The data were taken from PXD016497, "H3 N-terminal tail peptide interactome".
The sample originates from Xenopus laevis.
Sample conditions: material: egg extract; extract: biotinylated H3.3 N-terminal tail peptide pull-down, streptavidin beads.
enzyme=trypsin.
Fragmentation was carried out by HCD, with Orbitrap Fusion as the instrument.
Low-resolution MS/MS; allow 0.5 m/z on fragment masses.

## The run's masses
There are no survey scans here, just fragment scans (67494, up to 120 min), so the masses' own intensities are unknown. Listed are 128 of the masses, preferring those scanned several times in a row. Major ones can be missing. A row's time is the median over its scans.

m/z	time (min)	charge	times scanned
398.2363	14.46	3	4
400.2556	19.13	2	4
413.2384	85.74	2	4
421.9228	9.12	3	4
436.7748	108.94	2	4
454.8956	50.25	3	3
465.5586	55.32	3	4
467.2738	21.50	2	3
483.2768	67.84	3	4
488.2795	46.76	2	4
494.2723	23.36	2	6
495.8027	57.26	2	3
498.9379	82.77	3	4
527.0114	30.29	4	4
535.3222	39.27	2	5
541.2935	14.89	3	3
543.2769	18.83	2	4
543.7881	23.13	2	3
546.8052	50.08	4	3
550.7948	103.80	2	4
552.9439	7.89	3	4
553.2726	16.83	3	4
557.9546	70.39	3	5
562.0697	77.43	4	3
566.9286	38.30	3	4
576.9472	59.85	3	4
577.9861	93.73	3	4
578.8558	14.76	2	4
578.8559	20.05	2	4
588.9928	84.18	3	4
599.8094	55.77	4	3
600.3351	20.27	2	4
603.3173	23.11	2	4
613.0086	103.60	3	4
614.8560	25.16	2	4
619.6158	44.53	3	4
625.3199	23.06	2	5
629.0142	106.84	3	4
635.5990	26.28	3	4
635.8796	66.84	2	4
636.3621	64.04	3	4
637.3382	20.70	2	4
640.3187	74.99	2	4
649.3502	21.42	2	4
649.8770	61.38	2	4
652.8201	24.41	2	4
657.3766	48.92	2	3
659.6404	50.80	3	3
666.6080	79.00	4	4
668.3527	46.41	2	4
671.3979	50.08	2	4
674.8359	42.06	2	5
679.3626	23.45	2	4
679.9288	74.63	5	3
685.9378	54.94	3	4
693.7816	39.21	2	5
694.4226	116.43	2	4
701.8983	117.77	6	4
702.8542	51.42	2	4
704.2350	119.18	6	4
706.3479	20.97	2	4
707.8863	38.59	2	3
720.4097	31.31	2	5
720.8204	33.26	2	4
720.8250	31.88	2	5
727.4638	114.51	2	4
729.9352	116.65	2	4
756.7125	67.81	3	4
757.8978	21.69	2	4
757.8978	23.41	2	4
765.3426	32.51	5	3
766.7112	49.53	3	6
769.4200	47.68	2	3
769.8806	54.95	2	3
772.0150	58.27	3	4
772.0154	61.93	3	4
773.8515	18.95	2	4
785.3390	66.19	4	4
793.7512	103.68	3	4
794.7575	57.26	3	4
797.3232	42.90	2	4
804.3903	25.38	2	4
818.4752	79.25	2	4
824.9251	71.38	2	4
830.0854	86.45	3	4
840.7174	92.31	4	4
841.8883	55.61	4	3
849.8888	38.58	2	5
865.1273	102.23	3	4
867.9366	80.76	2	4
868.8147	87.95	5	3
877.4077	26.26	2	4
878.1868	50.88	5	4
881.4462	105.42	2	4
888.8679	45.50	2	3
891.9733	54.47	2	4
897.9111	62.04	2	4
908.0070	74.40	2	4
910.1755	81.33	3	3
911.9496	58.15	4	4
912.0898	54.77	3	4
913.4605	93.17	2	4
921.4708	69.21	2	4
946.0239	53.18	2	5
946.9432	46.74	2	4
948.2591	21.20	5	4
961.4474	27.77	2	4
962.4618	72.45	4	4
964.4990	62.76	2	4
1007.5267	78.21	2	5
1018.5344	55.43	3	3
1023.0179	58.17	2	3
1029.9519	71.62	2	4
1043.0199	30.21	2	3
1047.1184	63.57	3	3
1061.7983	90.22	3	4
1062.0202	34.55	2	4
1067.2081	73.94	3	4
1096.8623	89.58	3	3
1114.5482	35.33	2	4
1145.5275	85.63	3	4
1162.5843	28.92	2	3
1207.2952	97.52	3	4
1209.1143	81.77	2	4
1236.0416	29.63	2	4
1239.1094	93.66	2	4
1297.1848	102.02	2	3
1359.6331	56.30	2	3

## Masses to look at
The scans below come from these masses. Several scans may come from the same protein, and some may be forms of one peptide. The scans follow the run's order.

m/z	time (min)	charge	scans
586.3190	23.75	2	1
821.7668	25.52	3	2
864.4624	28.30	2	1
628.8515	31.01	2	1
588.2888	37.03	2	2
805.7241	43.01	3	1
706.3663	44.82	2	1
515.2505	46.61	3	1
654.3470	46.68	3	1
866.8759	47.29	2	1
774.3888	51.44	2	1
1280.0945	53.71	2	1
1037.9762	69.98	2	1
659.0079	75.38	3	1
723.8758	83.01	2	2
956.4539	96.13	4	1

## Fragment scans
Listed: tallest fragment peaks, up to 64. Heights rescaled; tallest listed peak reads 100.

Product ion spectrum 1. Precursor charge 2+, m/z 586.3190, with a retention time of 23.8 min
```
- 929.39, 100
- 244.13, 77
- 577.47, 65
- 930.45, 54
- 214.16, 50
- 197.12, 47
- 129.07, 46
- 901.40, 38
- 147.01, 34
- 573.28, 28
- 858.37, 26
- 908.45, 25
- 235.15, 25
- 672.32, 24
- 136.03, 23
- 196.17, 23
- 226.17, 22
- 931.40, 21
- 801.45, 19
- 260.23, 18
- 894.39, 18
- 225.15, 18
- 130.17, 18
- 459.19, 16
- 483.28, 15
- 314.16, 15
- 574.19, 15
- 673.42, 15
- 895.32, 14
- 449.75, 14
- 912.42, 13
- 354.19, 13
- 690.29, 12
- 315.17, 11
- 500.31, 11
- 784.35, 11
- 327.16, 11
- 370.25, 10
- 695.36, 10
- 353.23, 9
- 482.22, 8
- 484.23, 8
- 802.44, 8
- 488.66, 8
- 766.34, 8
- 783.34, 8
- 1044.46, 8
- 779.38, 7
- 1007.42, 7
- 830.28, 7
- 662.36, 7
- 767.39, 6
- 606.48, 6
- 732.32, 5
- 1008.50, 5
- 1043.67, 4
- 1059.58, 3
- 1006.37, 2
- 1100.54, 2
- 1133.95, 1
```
Fragment assignments: y1 at 147.01 | y2 at 260.23 | y4 at 459.19 | y5 at 573.28 | y6 at 672.32 | y7 at 801.45 | y8 at 930.45 | y9 at 1043.67 | b4 at 500.31 | b7 at 784.35 | b8 at 912.42 | y1-18 at 129.07 | y3-18 at 370.25 | y7-18 at 783.34 | b2-17 at 225.15 | b3-18 at 353.23 | b3-17 at 354.19 | b4-18 at 482.22 | b4-17 at 483.28 | b6-18 at 695.36 | b7-18 at 766.34 | b8-18 at 894.39 | b9-18 at 1007.42 | a2 at 214.16 | precursor-18^2 at 577.47 | y7 13C at 802.44 | y8 13C at 931.40
Leading candidate: QIEEVNAQLK
Reliability: 0.99
From: DnaJ homolog subfamily C member 2 (dnajc2.S, A0A974HRH8)

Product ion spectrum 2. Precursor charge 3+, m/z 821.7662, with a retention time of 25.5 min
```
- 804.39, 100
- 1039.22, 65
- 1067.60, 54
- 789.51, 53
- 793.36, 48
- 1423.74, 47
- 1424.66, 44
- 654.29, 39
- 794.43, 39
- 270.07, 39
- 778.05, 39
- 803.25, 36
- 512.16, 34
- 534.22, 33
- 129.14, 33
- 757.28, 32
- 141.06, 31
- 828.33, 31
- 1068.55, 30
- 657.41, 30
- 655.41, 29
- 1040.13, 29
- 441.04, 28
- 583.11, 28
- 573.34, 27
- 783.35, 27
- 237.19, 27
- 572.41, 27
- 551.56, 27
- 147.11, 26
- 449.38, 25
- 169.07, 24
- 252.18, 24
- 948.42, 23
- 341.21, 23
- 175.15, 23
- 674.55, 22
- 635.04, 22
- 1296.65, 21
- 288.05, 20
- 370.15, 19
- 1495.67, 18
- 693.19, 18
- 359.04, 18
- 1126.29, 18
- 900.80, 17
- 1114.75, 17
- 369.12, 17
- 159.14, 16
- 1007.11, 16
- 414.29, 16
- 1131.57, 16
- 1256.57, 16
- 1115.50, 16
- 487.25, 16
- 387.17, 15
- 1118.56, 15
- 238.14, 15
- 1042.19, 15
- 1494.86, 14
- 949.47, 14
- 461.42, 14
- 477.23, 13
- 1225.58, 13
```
Fragment assignments: y1 at 147.11 | y5 at 572.41 | y9 at 828.33 | y12 at 1067.60 | y12^2 at 534.22 | y16 at 1423.74 | y17 at 1494.86 | y25^2 at 1039.22 | y25^3 at 693.19 | b3 at 288.05 | b4 at 387.17 | y1-18 at 129.14 | b3-18 at 270.07 | b4-18 at 369.12 | y18^2 or b19^2 at 783.35 | y12 13C at 1068.55 | y16 13C at 1424.66
Leading candidate: LSSVPSGGAAAAAPASTPAAGGAAPAEKK
Reliability: 0.90
From: Large ribosomal subunit protein P2 (rplp2l.S, A4FVF5)

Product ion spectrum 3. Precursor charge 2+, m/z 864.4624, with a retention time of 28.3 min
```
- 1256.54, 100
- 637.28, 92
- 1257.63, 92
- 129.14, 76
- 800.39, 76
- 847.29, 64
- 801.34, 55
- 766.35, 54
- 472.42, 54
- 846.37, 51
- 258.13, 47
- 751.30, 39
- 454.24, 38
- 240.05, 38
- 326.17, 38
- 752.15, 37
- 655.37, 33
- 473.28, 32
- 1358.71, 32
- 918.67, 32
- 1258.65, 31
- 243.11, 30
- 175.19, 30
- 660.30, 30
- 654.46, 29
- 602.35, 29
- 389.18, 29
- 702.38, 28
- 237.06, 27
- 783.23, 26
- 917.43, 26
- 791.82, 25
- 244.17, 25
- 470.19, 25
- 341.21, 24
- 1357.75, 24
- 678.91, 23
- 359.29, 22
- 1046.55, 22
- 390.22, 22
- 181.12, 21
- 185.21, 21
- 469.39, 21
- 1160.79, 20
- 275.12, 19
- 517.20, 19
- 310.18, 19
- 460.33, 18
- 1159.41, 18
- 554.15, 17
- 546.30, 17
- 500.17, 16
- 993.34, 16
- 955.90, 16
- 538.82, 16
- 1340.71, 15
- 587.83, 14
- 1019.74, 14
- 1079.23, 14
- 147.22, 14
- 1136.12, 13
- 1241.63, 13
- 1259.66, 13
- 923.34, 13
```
Fragment assignments: y1 at 147.22 | y2 at 275.12 | y3 at 389.18 | y4 at 517.20 | y8 at 917.43 | y9 at 1046.55 | y10 at 1159.41 | y11 at 1256.54 | y12 at 1357.75 | y14^2 at 800.39 | b2 at 258.13 | b4 at 472.42 | y1-18 at 129.14 | y4-17 at 500.17 | y12-17 at 1340.71 | b2-18 at 240.05 | b4-18 at 454.24 | b8-17 at 923.34 | a6 at 654.46 | y11 13C at 1257.63
Leading candidate: KELTPLEEASIQNQK
Reliability: 0.99
From: VPS9 domain-containing protein 1 (vps9d1.L, A0A8J0U641)

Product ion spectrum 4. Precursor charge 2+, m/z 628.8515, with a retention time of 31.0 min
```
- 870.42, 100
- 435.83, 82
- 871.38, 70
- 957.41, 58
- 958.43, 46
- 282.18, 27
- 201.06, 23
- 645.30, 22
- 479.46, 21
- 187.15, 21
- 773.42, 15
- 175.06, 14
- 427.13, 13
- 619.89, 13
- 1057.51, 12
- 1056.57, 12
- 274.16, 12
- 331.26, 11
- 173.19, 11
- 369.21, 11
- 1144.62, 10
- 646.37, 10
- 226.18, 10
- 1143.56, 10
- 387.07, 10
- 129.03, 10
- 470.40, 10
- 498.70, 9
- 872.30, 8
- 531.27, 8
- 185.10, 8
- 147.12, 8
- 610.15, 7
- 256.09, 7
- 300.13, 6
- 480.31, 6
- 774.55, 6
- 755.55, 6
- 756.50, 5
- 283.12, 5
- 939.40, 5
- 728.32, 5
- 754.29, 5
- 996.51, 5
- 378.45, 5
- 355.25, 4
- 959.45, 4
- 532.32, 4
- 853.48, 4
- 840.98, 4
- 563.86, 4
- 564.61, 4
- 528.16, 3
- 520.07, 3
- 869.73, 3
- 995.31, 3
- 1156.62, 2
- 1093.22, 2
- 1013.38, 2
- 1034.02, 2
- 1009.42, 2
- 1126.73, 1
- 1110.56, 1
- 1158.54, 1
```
Fragment assignments: y1 at 175.06 | y2 at 274.16 | y3 at 331.26 | y5 at 531.27 | y6 at 645.30 | y7 at 773.42 | y8 at 870.42 | y8^2 at 435.83 | y9 at 957.41 | y9^2 at 479.46 | y10 at 1056.57 | y11 at 1143.56 | b2 at 201.06 | b3 at 300.13 | y2-18 at 256.09 | y8-17 at 853.48 | y9-18 at 939.40 | y9-18^2 at 470.40 | b3-18 at 282.18 | b4-18 at 369.21 | a2 at 173.19 | b4 or y7^2 at 387.07 | precursor-18^2 at 619.89 | y6 13C at 646.37 | y7 13C at 774.55 | y8 13C at 871.38
Leading candidate: LSVSPQNTVGVR
Reliability: 0.99
From: Zona pellucida sperm-binding protein 3 (XELAEV_18019354mg, A0A974HUC6)

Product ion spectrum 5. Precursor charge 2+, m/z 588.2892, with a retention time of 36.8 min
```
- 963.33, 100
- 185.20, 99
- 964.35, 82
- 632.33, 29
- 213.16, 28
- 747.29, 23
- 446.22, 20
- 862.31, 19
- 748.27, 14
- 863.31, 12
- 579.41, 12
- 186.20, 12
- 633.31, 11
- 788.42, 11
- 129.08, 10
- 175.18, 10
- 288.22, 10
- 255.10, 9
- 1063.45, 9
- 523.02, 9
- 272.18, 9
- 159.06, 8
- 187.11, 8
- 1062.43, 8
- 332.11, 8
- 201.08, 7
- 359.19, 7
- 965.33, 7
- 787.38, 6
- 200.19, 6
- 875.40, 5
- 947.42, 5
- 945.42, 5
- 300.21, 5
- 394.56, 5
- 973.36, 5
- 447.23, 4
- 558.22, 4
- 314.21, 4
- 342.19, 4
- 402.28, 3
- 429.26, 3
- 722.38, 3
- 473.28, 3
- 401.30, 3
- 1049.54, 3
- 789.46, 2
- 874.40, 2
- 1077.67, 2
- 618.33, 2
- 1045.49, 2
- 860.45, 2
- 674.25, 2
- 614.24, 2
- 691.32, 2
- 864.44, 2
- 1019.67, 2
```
Fragment assignments: y1 at 175.18 | y2 at 272.18 | y3 at 359.19 | y4 at 446.22 | y5 at 632.33 | y6 at 747.29 | y7 at 862.31 | y8 at 963.33 | y9 at 1062.43 | b2 at 213.16 | b3 at 314.21 | b4 at 429.26 | y2-17 at 255.10 | y3-17 at 342.19 | y5-18 at 614.24 | y8-18 at 945.42 | y9-17 at 1045.49 | a2 at 185.20 | a4 at 401.30 | a9 at 973.36 | precursor-18^2 at 579.41 | imm(W) at 159.06 | y4 13C at 447.23 | y5 13C at 633.31 | y7 13C at 863.31
Leading candidate: LVTDDWSSPR
Reliability: 0.99
From: Zona pellucida sperm-binding protein 3 (XELAEV_18019354mg, A0A974HUC6)

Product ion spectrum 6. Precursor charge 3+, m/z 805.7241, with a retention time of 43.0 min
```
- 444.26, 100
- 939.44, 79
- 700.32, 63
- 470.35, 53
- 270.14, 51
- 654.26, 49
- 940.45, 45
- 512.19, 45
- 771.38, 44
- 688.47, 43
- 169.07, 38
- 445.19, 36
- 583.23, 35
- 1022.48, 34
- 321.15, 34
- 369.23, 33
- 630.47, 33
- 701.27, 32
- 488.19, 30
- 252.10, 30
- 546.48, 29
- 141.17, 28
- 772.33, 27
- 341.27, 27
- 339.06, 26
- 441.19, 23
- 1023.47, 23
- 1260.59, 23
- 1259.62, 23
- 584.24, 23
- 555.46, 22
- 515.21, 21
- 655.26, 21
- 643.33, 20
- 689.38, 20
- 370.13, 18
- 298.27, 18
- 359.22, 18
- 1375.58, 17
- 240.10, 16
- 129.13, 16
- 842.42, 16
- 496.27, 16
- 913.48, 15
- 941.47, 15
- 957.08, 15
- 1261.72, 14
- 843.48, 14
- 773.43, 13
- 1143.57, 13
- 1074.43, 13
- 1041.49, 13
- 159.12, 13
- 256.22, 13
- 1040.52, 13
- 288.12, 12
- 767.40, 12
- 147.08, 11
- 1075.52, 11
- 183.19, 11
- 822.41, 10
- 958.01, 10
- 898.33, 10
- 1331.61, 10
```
Relative to scan 2, the neutral mass is about 48.13 Da lighter. Recurring here: that scan's b3 and y1. Moved by the same mass: scan 2's y16 to 1375.58 (y15 here).
Fragment assignments: y1 at 147.08 | y4 at 444.26 | y5 at 515.21 | y7 at 643.33 | y8 at 700.32 | y9 at 771.38 | y10 at 842.42 | y11 at 939.44 | y11^2 at 470.35 | y15 at 1375.58 | y15^2 at 688.47 | b3 at 288.12 | b11 at 898.33 | b13 at 1040.52 | y1-18 at 129.13 | y13-98^2 at 555.46 | b2-18 at 183.19 | b3-18 at 270.14 | b4-18 at 369.23 | a4 at 359.22 | y12-98 or b13-18 at 1022.48 | y4 13C at 445.19 | y8 13C at 701.27 | y9 13C at 772.33 | y11 13C at 940.45
Leading candidate: LSSVPSGGAAAAAPAST[+79.9663]PAAGGAAPAEK
Reliability: 0.80
Other contenders: LSSVPSGGAAAAAPAS[+79.9663]TPAAGGAAPAEK (0.05)
Same sequence; the site is what is uncertain.
From: Large ribosomal subunit protein P2 (rplp2l.S, A4FVF5)

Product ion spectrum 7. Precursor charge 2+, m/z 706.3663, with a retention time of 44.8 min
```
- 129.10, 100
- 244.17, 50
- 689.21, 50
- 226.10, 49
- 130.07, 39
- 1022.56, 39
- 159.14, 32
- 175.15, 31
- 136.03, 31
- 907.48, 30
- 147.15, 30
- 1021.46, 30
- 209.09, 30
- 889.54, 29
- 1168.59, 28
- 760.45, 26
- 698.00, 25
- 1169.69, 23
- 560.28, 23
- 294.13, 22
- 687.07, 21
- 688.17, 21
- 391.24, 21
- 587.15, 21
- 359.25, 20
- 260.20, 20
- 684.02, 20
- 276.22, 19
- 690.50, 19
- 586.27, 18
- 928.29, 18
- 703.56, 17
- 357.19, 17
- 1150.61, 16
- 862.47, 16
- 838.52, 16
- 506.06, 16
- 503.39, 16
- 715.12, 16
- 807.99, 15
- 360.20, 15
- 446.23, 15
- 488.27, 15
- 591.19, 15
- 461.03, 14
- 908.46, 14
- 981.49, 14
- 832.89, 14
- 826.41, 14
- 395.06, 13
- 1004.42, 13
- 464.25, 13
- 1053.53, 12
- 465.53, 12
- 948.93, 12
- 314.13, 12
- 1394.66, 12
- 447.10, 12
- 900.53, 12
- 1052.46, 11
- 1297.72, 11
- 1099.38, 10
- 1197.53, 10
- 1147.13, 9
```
Fragment assignments: y1 at 147.15 | y2 at 260.20 | y3 at 359.25 | y4 at 446.23 | y5 at 560.28 | y6 at 689.21 | y7 at 760.45 | y8 at 907.48 | y9 at 1021.46 | y10 at 1168.59 | b2 at 244.17 | b3 at 391.24 | b9 at 1053.53 | y1-18 at 129.10 | y10-18 at 1150.61 | b2-18 at 226.10 | b4-17 at 488.27 | y8 13C at 908.46 | y10 13C at 1169.69
Leading candidate: DKFNFAENSVLK
Reliability: 0.99
From: Ubiquitin carboxyl-terminal hydrolase (uchl1.S, Q3B8B3)

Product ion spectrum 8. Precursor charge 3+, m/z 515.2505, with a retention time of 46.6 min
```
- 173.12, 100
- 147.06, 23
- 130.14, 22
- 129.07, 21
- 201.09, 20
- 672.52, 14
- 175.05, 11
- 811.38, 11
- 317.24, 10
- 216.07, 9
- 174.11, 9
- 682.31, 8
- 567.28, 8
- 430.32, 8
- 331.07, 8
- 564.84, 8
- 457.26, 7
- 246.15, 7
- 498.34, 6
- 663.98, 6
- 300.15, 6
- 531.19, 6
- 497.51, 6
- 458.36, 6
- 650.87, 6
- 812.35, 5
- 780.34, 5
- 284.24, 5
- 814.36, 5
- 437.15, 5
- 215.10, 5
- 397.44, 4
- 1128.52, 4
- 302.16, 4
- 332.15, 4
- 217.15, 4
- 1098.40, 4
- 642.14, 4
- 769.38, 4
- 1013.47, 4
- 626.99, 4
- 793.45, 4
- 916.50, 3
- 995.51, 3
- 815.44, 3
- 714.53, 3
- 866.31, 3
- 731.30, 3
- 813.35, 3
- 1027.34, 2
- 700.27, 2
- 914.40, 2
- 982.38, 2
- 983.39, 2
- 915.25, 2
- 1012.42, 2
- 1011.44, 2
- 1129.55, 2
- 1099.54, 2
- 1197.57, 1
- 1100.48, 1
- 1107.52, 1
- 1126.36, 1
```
Fragment assignments: y1 at 175.05 | y2 at 246.15 | y3 at 317.24 | y4 at 430.32 | y7 at 672.52 | b2 at 173.12 | b3 at 302.16 | b4^2 or y4^2 at 216.07
Leading candidate: DGEEPTNEGKGIAAR
Reliability: 0.99
From: Proline and serine-rich protein 1 isoform X1 (proser1.S, A0A8J0UE16)

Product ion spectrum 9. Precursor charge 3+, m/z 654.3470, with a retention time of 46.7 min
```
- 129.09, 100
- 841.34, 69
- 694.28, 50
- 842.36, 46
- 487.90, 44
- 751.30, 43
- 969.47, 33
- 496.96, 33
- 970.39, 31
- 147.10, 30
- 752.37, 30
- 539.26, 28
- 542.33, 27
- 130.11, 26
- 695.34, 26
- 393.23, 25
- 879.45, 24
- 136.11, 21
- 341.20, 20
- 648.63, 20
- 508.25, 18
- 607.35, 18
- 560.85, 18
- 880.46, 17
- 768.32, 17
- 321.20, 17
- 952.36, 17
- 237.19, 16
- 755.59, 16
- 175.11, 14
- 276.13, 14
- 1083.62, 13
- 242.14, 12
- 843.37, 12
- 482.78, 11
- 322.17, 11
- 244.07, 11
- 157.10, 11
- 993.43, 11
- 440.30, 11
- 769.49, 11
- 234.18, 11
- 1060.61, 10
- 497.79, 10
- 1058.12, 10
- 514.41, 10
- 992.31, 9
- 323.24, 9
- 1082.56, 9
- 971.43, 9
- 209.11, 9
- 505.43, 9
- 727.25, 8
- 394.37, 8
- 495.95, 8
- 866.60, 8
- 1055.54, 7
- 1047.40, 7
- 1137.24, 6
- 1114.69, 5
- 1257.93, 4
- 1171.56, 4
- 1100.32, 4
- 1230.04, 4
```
Fragment assignments: y1 at 175.11 | y2 at 322.17 | y3 at 393.23 | y4 at 508.25 | y5 at 607.35 | y6 at 694.28 | y7 at 841.34 | y8 at 969.47 | y9 at 1082.56 | b3 at 341.20 | b5 at 539.26 | b7 at 751.30 | b8 at 879.45 | b8^2 at 440.30 | b9^2 at 496.96 | b10^2 at 560.85 | b13^2 at 727.25 | b9-18^2 at 487.90 | a2 or y1-18 at 157.10 | precursor-18^3 at 648.63 | y3 13C at 394.37 | y6 13C at 695.34 | y7 13C at 842.36
Leading candidate: SPRPTPDKLQFSVDAFR
Reliability: 0.99
From: Zona pellucida sperm-binding protein 3 (XELAEV_18019354mg, A0A974HUC6)

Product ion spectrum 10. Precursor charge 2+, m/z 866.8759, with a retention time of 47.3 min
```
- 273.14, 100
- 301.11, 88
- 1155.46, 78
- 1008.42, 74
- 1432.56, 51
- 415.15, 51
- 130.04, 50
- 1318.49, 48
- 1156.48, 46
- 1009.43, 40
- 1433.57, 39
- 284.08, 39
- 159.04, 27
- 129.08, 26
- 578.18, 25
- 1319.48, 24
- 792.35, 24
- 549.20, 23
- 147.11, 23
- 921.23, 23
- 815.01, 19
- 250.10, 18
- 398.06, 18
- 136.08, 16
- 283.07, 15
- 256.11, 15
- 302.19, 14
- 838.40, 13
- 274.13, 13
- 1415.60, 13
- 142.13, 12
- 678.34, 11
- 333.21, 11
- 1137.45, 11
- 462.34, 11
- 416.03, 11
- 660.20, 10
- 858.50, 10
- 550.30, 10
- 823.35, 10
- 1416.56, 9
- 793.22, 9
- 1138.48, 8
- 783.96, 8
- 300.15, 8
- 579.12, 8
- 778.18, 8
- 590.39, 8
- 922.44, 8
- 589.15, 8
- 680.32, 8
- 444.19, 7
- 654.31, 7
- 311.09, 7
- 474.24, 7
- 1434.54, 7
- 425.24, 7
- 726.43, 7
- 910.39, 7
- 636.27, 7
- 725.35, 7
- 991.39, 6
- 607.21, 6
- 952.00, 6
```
Fragment assignments: y1 at 147.11 | y3 at 333.21 | y4 at 462.34 | y5 at 549.20 | y6 at 678.34 | y7 at 792.35 | y8 at 921.23 | y9 at 1008.42 | y10 at 1155.46 | y11 at 1318.49 | y12 at 1432.56 | b2 at 301.11 | b3 at 415.15 | b4 at 578.18 | b5 at 725.35 | y1-18 at 129.08 | y1-17 at 130.04 | y4-18 at 444.19 | y9-17 at 991.39 | y10-18 at 1137.45 | y12-17 at 1415.60 | b2-18 at 283.07 | b2-17 at 284.08 | b3-17 at 398.06 | a2 at 273.14 | y6-18 or y11^2 at 660.20 | imm(Y) at 136.08 | imm(W) at 159.04 | b3 13C at 416.03 | y5 13C at 550.30 | b4 13C at 579.12 | y7 13C at 793.22 | y9 13C at 1009.43 | y10 13C at 1156.48 | y11 13C at 1319.48 | y12-17 13C at 1416.56 | y12 13C at 1433.57
Leading candidate: NWNYFSENESESVK
Reliability: 0.99
From: DnaJ homolog subfamily C member 2 (dnajc2.S, A0A974HRH8)

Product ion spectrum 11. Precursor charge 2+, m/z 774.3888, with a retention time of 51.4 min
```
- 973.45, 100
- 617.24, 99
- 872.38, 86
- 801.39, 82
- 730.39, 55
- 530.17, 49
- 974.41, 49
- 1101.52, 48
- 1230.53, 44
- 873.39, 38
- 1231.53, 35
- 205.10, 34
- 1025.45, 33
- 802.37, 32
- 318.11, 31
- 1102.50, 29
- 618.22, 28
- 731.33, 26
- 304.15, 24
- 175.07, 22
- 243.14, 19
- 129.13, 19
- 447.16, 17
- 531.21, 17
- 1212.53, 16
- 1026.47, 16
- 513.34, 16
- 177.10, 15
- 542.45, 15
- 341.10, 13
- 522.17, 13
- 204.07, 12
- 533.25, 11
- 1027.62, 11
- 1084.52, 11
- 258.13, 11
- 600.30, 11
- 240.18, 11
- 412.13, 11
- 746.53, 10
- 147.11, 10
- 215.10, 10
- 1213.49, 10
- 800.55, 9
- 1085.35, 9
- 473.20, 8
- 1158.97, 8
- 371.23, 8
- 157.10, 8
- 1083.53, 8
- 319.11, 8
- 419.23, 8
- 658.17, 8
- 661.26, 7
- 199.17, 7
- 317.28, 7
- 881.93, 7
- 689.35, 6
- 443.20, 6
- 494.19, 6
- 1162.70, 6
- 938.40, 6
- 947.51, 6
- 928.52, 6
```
Fragment assignments: y1 at 175.07 | y2 at 304.15 | y4 at 530.17 | y5 at 617.24 | y6 at 730.39 | y7 at 801.39 | y8 at 872.38 | y9 at 973.45 | y10 at 1101.52 | y11 at 1230.53 | b2 at 205.10 | b3 at 318.11 | b4 at 447.16 | y1-18 at 157.10 | y5-17 at 600.30 | y10-18 at 1083.53 | y10-17 at 1084.52 | y11-18 at 1212.53 | b6-18 at 658.17 | a2 at 177.10 | a4 at 419.23 | y4 13C at 531.21 | y5 13C at 618.22 | y6 13C at 731.33 | y7 13C at 802.37 | y8 13C at 873.39 | y9 13C at 974.41 | y10-17 13C at 1085.35 | y10 13C at 1102.50 | y11 13C at 1231.53
Leading candidate: GFIEQTAALSPEER
Reliability: 0.99
From: Ubiquitin carboxyl-terminal hydrolase (uchl1.S, Q3B8B3)

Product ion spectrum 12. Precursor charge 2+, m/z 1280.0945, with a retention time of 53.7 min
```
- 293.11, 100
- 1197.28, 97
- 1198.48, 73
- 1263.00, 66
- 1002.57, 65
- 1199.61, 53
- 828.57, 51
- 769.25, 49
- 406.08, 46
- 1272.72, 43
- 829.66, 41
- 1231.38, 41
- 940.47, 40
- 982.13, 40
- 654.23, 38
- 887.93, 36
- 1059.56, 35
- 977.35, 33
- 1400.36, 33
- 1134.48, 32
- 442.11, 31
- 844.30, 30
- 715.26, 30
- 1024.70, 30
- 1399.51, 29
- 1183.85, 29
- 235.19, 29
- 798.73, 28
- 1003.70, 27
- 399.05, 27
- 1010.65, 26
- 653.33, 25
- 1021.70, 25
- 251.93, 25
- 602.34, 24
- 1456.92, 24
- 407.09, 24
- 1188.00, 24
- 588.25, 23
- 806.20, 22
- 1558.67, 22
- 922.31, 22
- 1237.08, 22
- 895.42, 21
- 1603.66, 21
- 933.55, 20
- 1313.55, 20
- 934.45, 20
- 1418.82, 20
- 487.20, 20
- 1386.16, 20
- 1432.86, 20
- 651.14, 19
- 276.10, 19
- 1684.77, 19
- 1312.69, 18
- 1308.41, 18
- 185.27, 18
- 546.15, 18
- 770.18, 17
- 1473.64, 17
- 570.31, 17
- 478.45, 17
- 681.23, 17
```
Fragment assignments: y6 at 654.23 | y7 at 769.25 | y11 at 1197.28 | y12 at 1312.69 | y16 at 1684.77 | y21^2 at 1134.48 | b2 at 293.11 | b3 at 406.08 | y7 13C at 770.18
Leading candidate: YEIINQNGCLVDGKQDDSSSAFR
Reliability: 0.90
From: Zona pellucida sperm-binding protein 3 (XELAEV_18019354mg, A0A974HUC6)

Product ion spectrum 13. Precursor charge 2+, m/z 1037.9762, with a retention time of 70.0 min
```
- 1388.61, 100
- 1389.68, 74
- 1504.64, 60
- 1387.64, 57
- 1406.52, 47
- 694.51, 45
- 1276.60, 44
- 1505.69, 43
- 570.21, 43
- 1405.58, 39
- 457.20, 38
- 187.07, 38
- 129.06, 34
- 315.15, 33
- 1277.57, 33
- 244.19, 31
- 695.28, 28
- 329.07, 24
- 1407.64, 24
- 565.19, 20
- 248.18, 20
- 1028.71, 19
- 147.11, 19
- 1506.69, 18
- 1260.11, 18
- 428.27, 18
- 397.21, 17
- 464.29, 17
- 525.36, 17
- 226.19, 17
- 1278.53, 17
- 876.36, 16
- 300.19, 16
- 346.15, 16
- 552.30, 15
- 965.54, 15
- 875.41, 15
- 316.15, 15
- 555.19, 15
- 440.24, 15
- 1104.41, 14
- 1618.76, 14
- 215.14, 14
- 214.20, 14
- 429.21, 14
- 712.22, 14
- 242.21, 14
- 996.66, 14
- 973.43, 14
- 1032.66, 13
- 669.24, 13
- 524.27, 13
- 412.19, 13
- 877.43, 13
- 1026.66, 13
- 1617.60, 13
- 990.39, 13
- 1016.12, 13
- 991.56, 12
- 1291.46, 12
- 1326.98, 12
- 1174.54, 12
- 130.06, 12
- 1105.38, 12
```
Fragment assignments: y1 at 147.11 | y2 at 248.18 | y4 at 464.29 | y5 at 565.19 | y6 at 712.22 | y7 at 875.41 | y8 at 990.39 | y9 at 1104.41 | y11 at 1276.60 | y12 at 1405.58 | y13 at 1504.64 | y14 at 1617.60 | b4 at 329.07 | b5 at 457.20 | b6 at 570.21 | b7 at 669.24 | y1-18 at 129.06 | y8-17 at 973.43 | b5-17 at 440.24 | b6-18 at 552.30 | precursor-18^2 at 1028.71 | y9 13C at 1105.38 | y11 13C at 1277.57 | y13 13C at 1505.69 | y14 13C at 1618.76
Leading candidate: AAGEQIVEGDNDYFTCITK picked at isotope +1
Reliability: 0.95
From: DnaJ homolog subfamily C member 2 (dnajc2.S, A0A974HRH8)

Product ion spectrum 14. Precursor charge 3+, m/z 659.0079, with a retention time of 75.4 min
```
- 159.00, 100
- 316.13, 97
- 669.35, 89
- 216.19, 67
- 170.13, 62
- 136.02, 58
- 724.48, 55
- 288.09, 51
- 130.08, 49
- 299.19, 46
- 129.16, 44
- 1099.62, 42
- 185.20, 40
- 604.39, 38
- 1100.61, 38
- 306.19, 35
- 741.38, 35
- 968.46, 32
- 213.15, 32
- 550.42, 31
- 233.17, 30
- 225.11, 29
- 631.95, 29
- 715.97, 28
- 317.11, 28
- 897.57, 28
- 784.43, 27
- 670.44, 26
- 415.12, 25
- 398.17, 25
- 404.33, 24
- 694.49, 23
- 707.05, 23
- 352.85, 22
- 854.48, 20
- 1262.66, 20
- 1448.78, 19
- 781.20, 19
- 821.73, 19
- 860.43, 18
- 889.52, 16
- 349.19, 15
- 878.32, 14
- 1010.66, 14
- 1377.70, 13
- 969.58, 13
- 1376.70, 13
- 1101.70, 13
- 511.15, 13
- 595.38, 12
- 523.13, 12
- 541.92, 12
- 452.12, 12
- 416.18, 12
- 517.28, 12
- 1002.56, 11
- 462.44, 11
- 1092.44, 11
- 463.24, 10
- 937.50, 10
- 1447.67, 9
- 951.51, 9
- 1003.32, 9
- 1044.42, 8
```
Fragment assignments: y4 at 404.33 | y5 at 517.28 | y6 at 604.39 | y7 at 741.38 | y8 at 854.48 | y9 at 968.46 | y10 at 1099.62 | y10^2 at 550.42 | y11 at 1262.66 | y11^2 at 631.95 | y12 at 1376.70 | y13 at 1447.67 | y13^2 at 724.48 | y14^2 at 781.20 | b2 at 316.13 | b3 at 415.12 | y1-18 at 129.16 | y3-18 at 299.19 | y9-17 at 951.51 | a2 at 288.09 | imm(Y) at 136.02 | imm(W) at 159.00 | y9 13C at 969.58 | y12 13C at 1377.70
Leading candidate: WEVIANYMNLHSISGIK
Reliability: 0.99
From: DnaJ homolog subfamily C member 2 (dnajc2.S, A0A974HRH8)

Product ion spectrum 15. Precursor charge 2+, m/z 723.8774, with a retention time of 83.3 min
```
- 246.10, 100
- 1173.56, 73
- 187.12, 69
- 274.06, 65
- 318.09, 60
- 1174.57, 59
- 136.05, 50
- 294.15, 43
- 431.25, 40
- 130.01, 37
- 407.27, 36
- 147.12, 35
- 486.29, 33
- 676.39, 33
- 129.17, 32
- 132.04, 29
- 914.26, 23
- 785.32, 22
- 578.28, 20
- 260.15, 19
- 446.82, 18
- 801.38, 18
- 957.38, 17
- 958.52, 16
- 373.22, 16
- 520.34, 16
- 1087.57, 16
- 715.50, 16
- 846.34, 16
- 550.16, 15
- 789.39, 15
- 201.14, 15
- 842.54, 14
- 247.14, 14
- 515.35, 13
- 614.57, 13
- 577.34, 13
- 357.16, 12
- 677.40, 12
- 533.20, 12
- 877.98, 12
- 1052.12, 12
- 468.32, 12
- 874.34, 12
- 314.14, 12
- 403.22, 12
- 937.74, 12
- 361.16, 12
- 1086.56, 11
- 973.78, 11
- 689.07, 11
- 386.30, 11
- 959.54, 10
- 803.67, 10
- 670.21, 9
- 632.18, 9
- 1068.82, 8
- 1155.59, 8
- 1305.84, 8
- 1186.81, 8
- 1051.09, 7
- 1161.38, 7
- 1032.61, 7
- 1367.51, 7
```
Fragment assignments: y1 at 147.12 | y2 at 260.15 | y3 at 373.22 | y4 at 486.29 | y7 at 842.54 | y8 at 957.38 | y9 at 1086.56 | y10 at 1173.56 | b2 at 274.06 | b3 at 361.16 | y1-17 at 130.01 | y4-18 at 468.32 | y10-18 at 1155.59 | y10-18^2 at 578.28 | a2 at 246.10 | y10 13C at 1174.57
Leading candidate: SWSEDDLQLLIK
Reliability: 0.99
From: DnaJ homolog subfamily C member 2 (dnajc2.S, A0A974HRH8)

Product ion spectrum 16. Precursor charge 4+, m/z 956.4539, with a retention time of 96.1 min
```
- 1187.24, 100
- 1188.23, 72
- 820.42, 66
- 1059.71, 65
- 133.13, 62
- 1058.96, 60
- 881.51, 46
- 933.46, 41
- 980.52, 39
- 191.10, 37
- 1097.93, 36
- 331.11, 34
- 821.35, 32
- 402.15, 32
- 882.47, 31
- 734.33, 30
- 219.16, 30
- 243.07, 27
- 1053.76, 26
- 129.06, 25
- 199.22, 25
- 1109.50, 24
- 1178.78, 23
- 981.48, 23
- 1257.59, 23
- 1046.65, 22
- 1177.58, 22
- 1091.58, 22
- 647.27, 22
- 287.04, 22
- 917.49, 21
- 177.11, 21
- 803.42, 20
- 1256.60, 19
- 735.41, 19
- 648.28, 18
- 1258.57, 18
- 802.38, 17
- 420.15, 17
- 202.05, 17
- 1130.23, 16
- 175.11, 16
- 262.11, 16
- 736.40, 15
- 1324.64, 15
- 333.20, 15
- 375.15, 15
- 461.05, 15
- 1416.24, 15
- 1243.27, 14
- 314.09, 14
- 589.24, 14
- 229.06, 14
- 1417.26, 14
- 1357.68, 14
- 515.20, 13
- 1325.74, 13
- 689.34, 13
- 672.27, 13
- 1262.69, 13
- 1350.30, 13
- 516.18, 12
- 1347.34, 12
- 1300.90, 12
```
Fragment assignments: y1 at 175.11 | y5 at 647.27 | y6 at 734.33 | y7 at 881.51 | y8 at 980.52 | y9 at 1109.50 | y10 at 1256.60 | y20^2 at 1187.24 | y28^3 at 1097.93 | b2 at 219.16 | b3 at 333.20 | b4 at 420.15 | b24^2 at 1357.68 | b4-18 at 402.15 | b5-18 at 515.20 | a2 at 191.10 | y6 13C at 735.41 | y7 13C at 882.47 | y8 13C at 981.48
Leading candidate: AFNSIDPTFDNN[+0.9840]IPSKNEGKDNFFEVFSPVFER
Reliability: 0.30
Other contenders: AFNSIDPTFDN[+0.9840]NIPSKNEGKDNFFEVFSPVFER (0.30); AFNSIDPTFDNNIPSKNEGKDN[+0.9840]FFEVFSPVFER (0.10); AFNSIDPTFDNNIPSKN[+0.9840]EGKDNFFEVFSPVFER (0.10)
Same sequence; the site is what is uncertain.
From: DnaJ homolog subfamily C member 2 (dnajc2.S, A0A974HRH8)

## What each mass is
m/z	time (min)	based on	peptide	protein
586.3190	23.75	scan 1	QIEEVNAQLK	dnajc2.S
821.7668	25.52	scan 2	LSSVPSGGAAAAAPASTPAAGGAAPAEKK	rplp2l.S
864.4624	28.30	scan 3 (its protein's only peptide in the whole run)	KELTPLEEASIQNQK	vps9d1.L (rests on one peptide)
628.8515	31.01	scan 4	LSVSPQNTVGVR	Zona pellucida sperm-binding protein 3 (A0A974HUC6)
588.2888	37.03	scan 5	LVTDDWSSPR	Zona pellucida sperm-binding protein 3 (A0A974HUC6)
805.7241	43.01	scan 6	LSSVPSGGAAAAAPAST[+79.9663]PAAGGAAPAEK (site uncertain)	rplp2l.S
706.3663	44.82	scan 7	DKFNFAENSVLK	uchl1.S
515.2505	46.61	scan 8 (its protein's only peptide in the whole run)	DGEEPTNEGKGIAAR	proser1.S (rests on one peptide)
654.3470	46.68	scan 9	SPRPTPDKLQFSVDAFR	Zona pellucida sperm-binding protein 3 (A0A974HUC6)
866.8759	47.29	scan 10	NWNYFSENESESVK	dnajc2.S
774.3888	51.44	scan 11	GFIEQTAALSPEER	uchl1.S
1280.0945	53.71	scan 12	YEIINQNGCLVDGKQDDSSSAFR	Zona pellucida sperm-binding protein 3 (A0A974HUC6)
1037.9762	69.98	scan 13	AAGEQIVEGDNDYFTCITK picked at isotope +1	dnajc2.S
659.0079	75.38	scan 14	WEVIANYMNLHSISGIK	dnajc2.S
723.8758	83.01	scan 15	SWSEDDLQLLIK	dnajc2.S
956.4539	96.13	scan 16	AFNSIDPTFDNN[+0.9840]IPSKNEGKDNFFEVFSPVFER (site uncertain)	dnajc2.S

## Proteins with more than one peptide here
- Scans 1, 10, 13, 14, 15 and 16: 6 peptides of DnaJ homolog subfamily C member 2 (dnajc2.S, A0A974HRH8). These scans cover residues 123-141, 154-186, 360-373, 412-421, 451-462 and 475-491 of its 620 residues.
- Scans 2 and 6: 2 peptides of Large ribosomal subunit protein P2 (rplp2l.S, A4FVF5). These scans cover residues 62-90 of its 111 residues.
- Scans 4, 5, 9 and 12: 4 peptides of Zona pellucida sperm-binding protein 3 (XELAEV_18019354mg, A0A974HUC6). These scans cover residues 63-74, 203-212 and 258-297 of its 462 residues.
- Scans 7 and 11: 2 peptides of Ubiquitin carboxyl-terminal hydrolase (uchl1.S, Q3B8B3). These scans cover residues 104-129 of its 223 residues.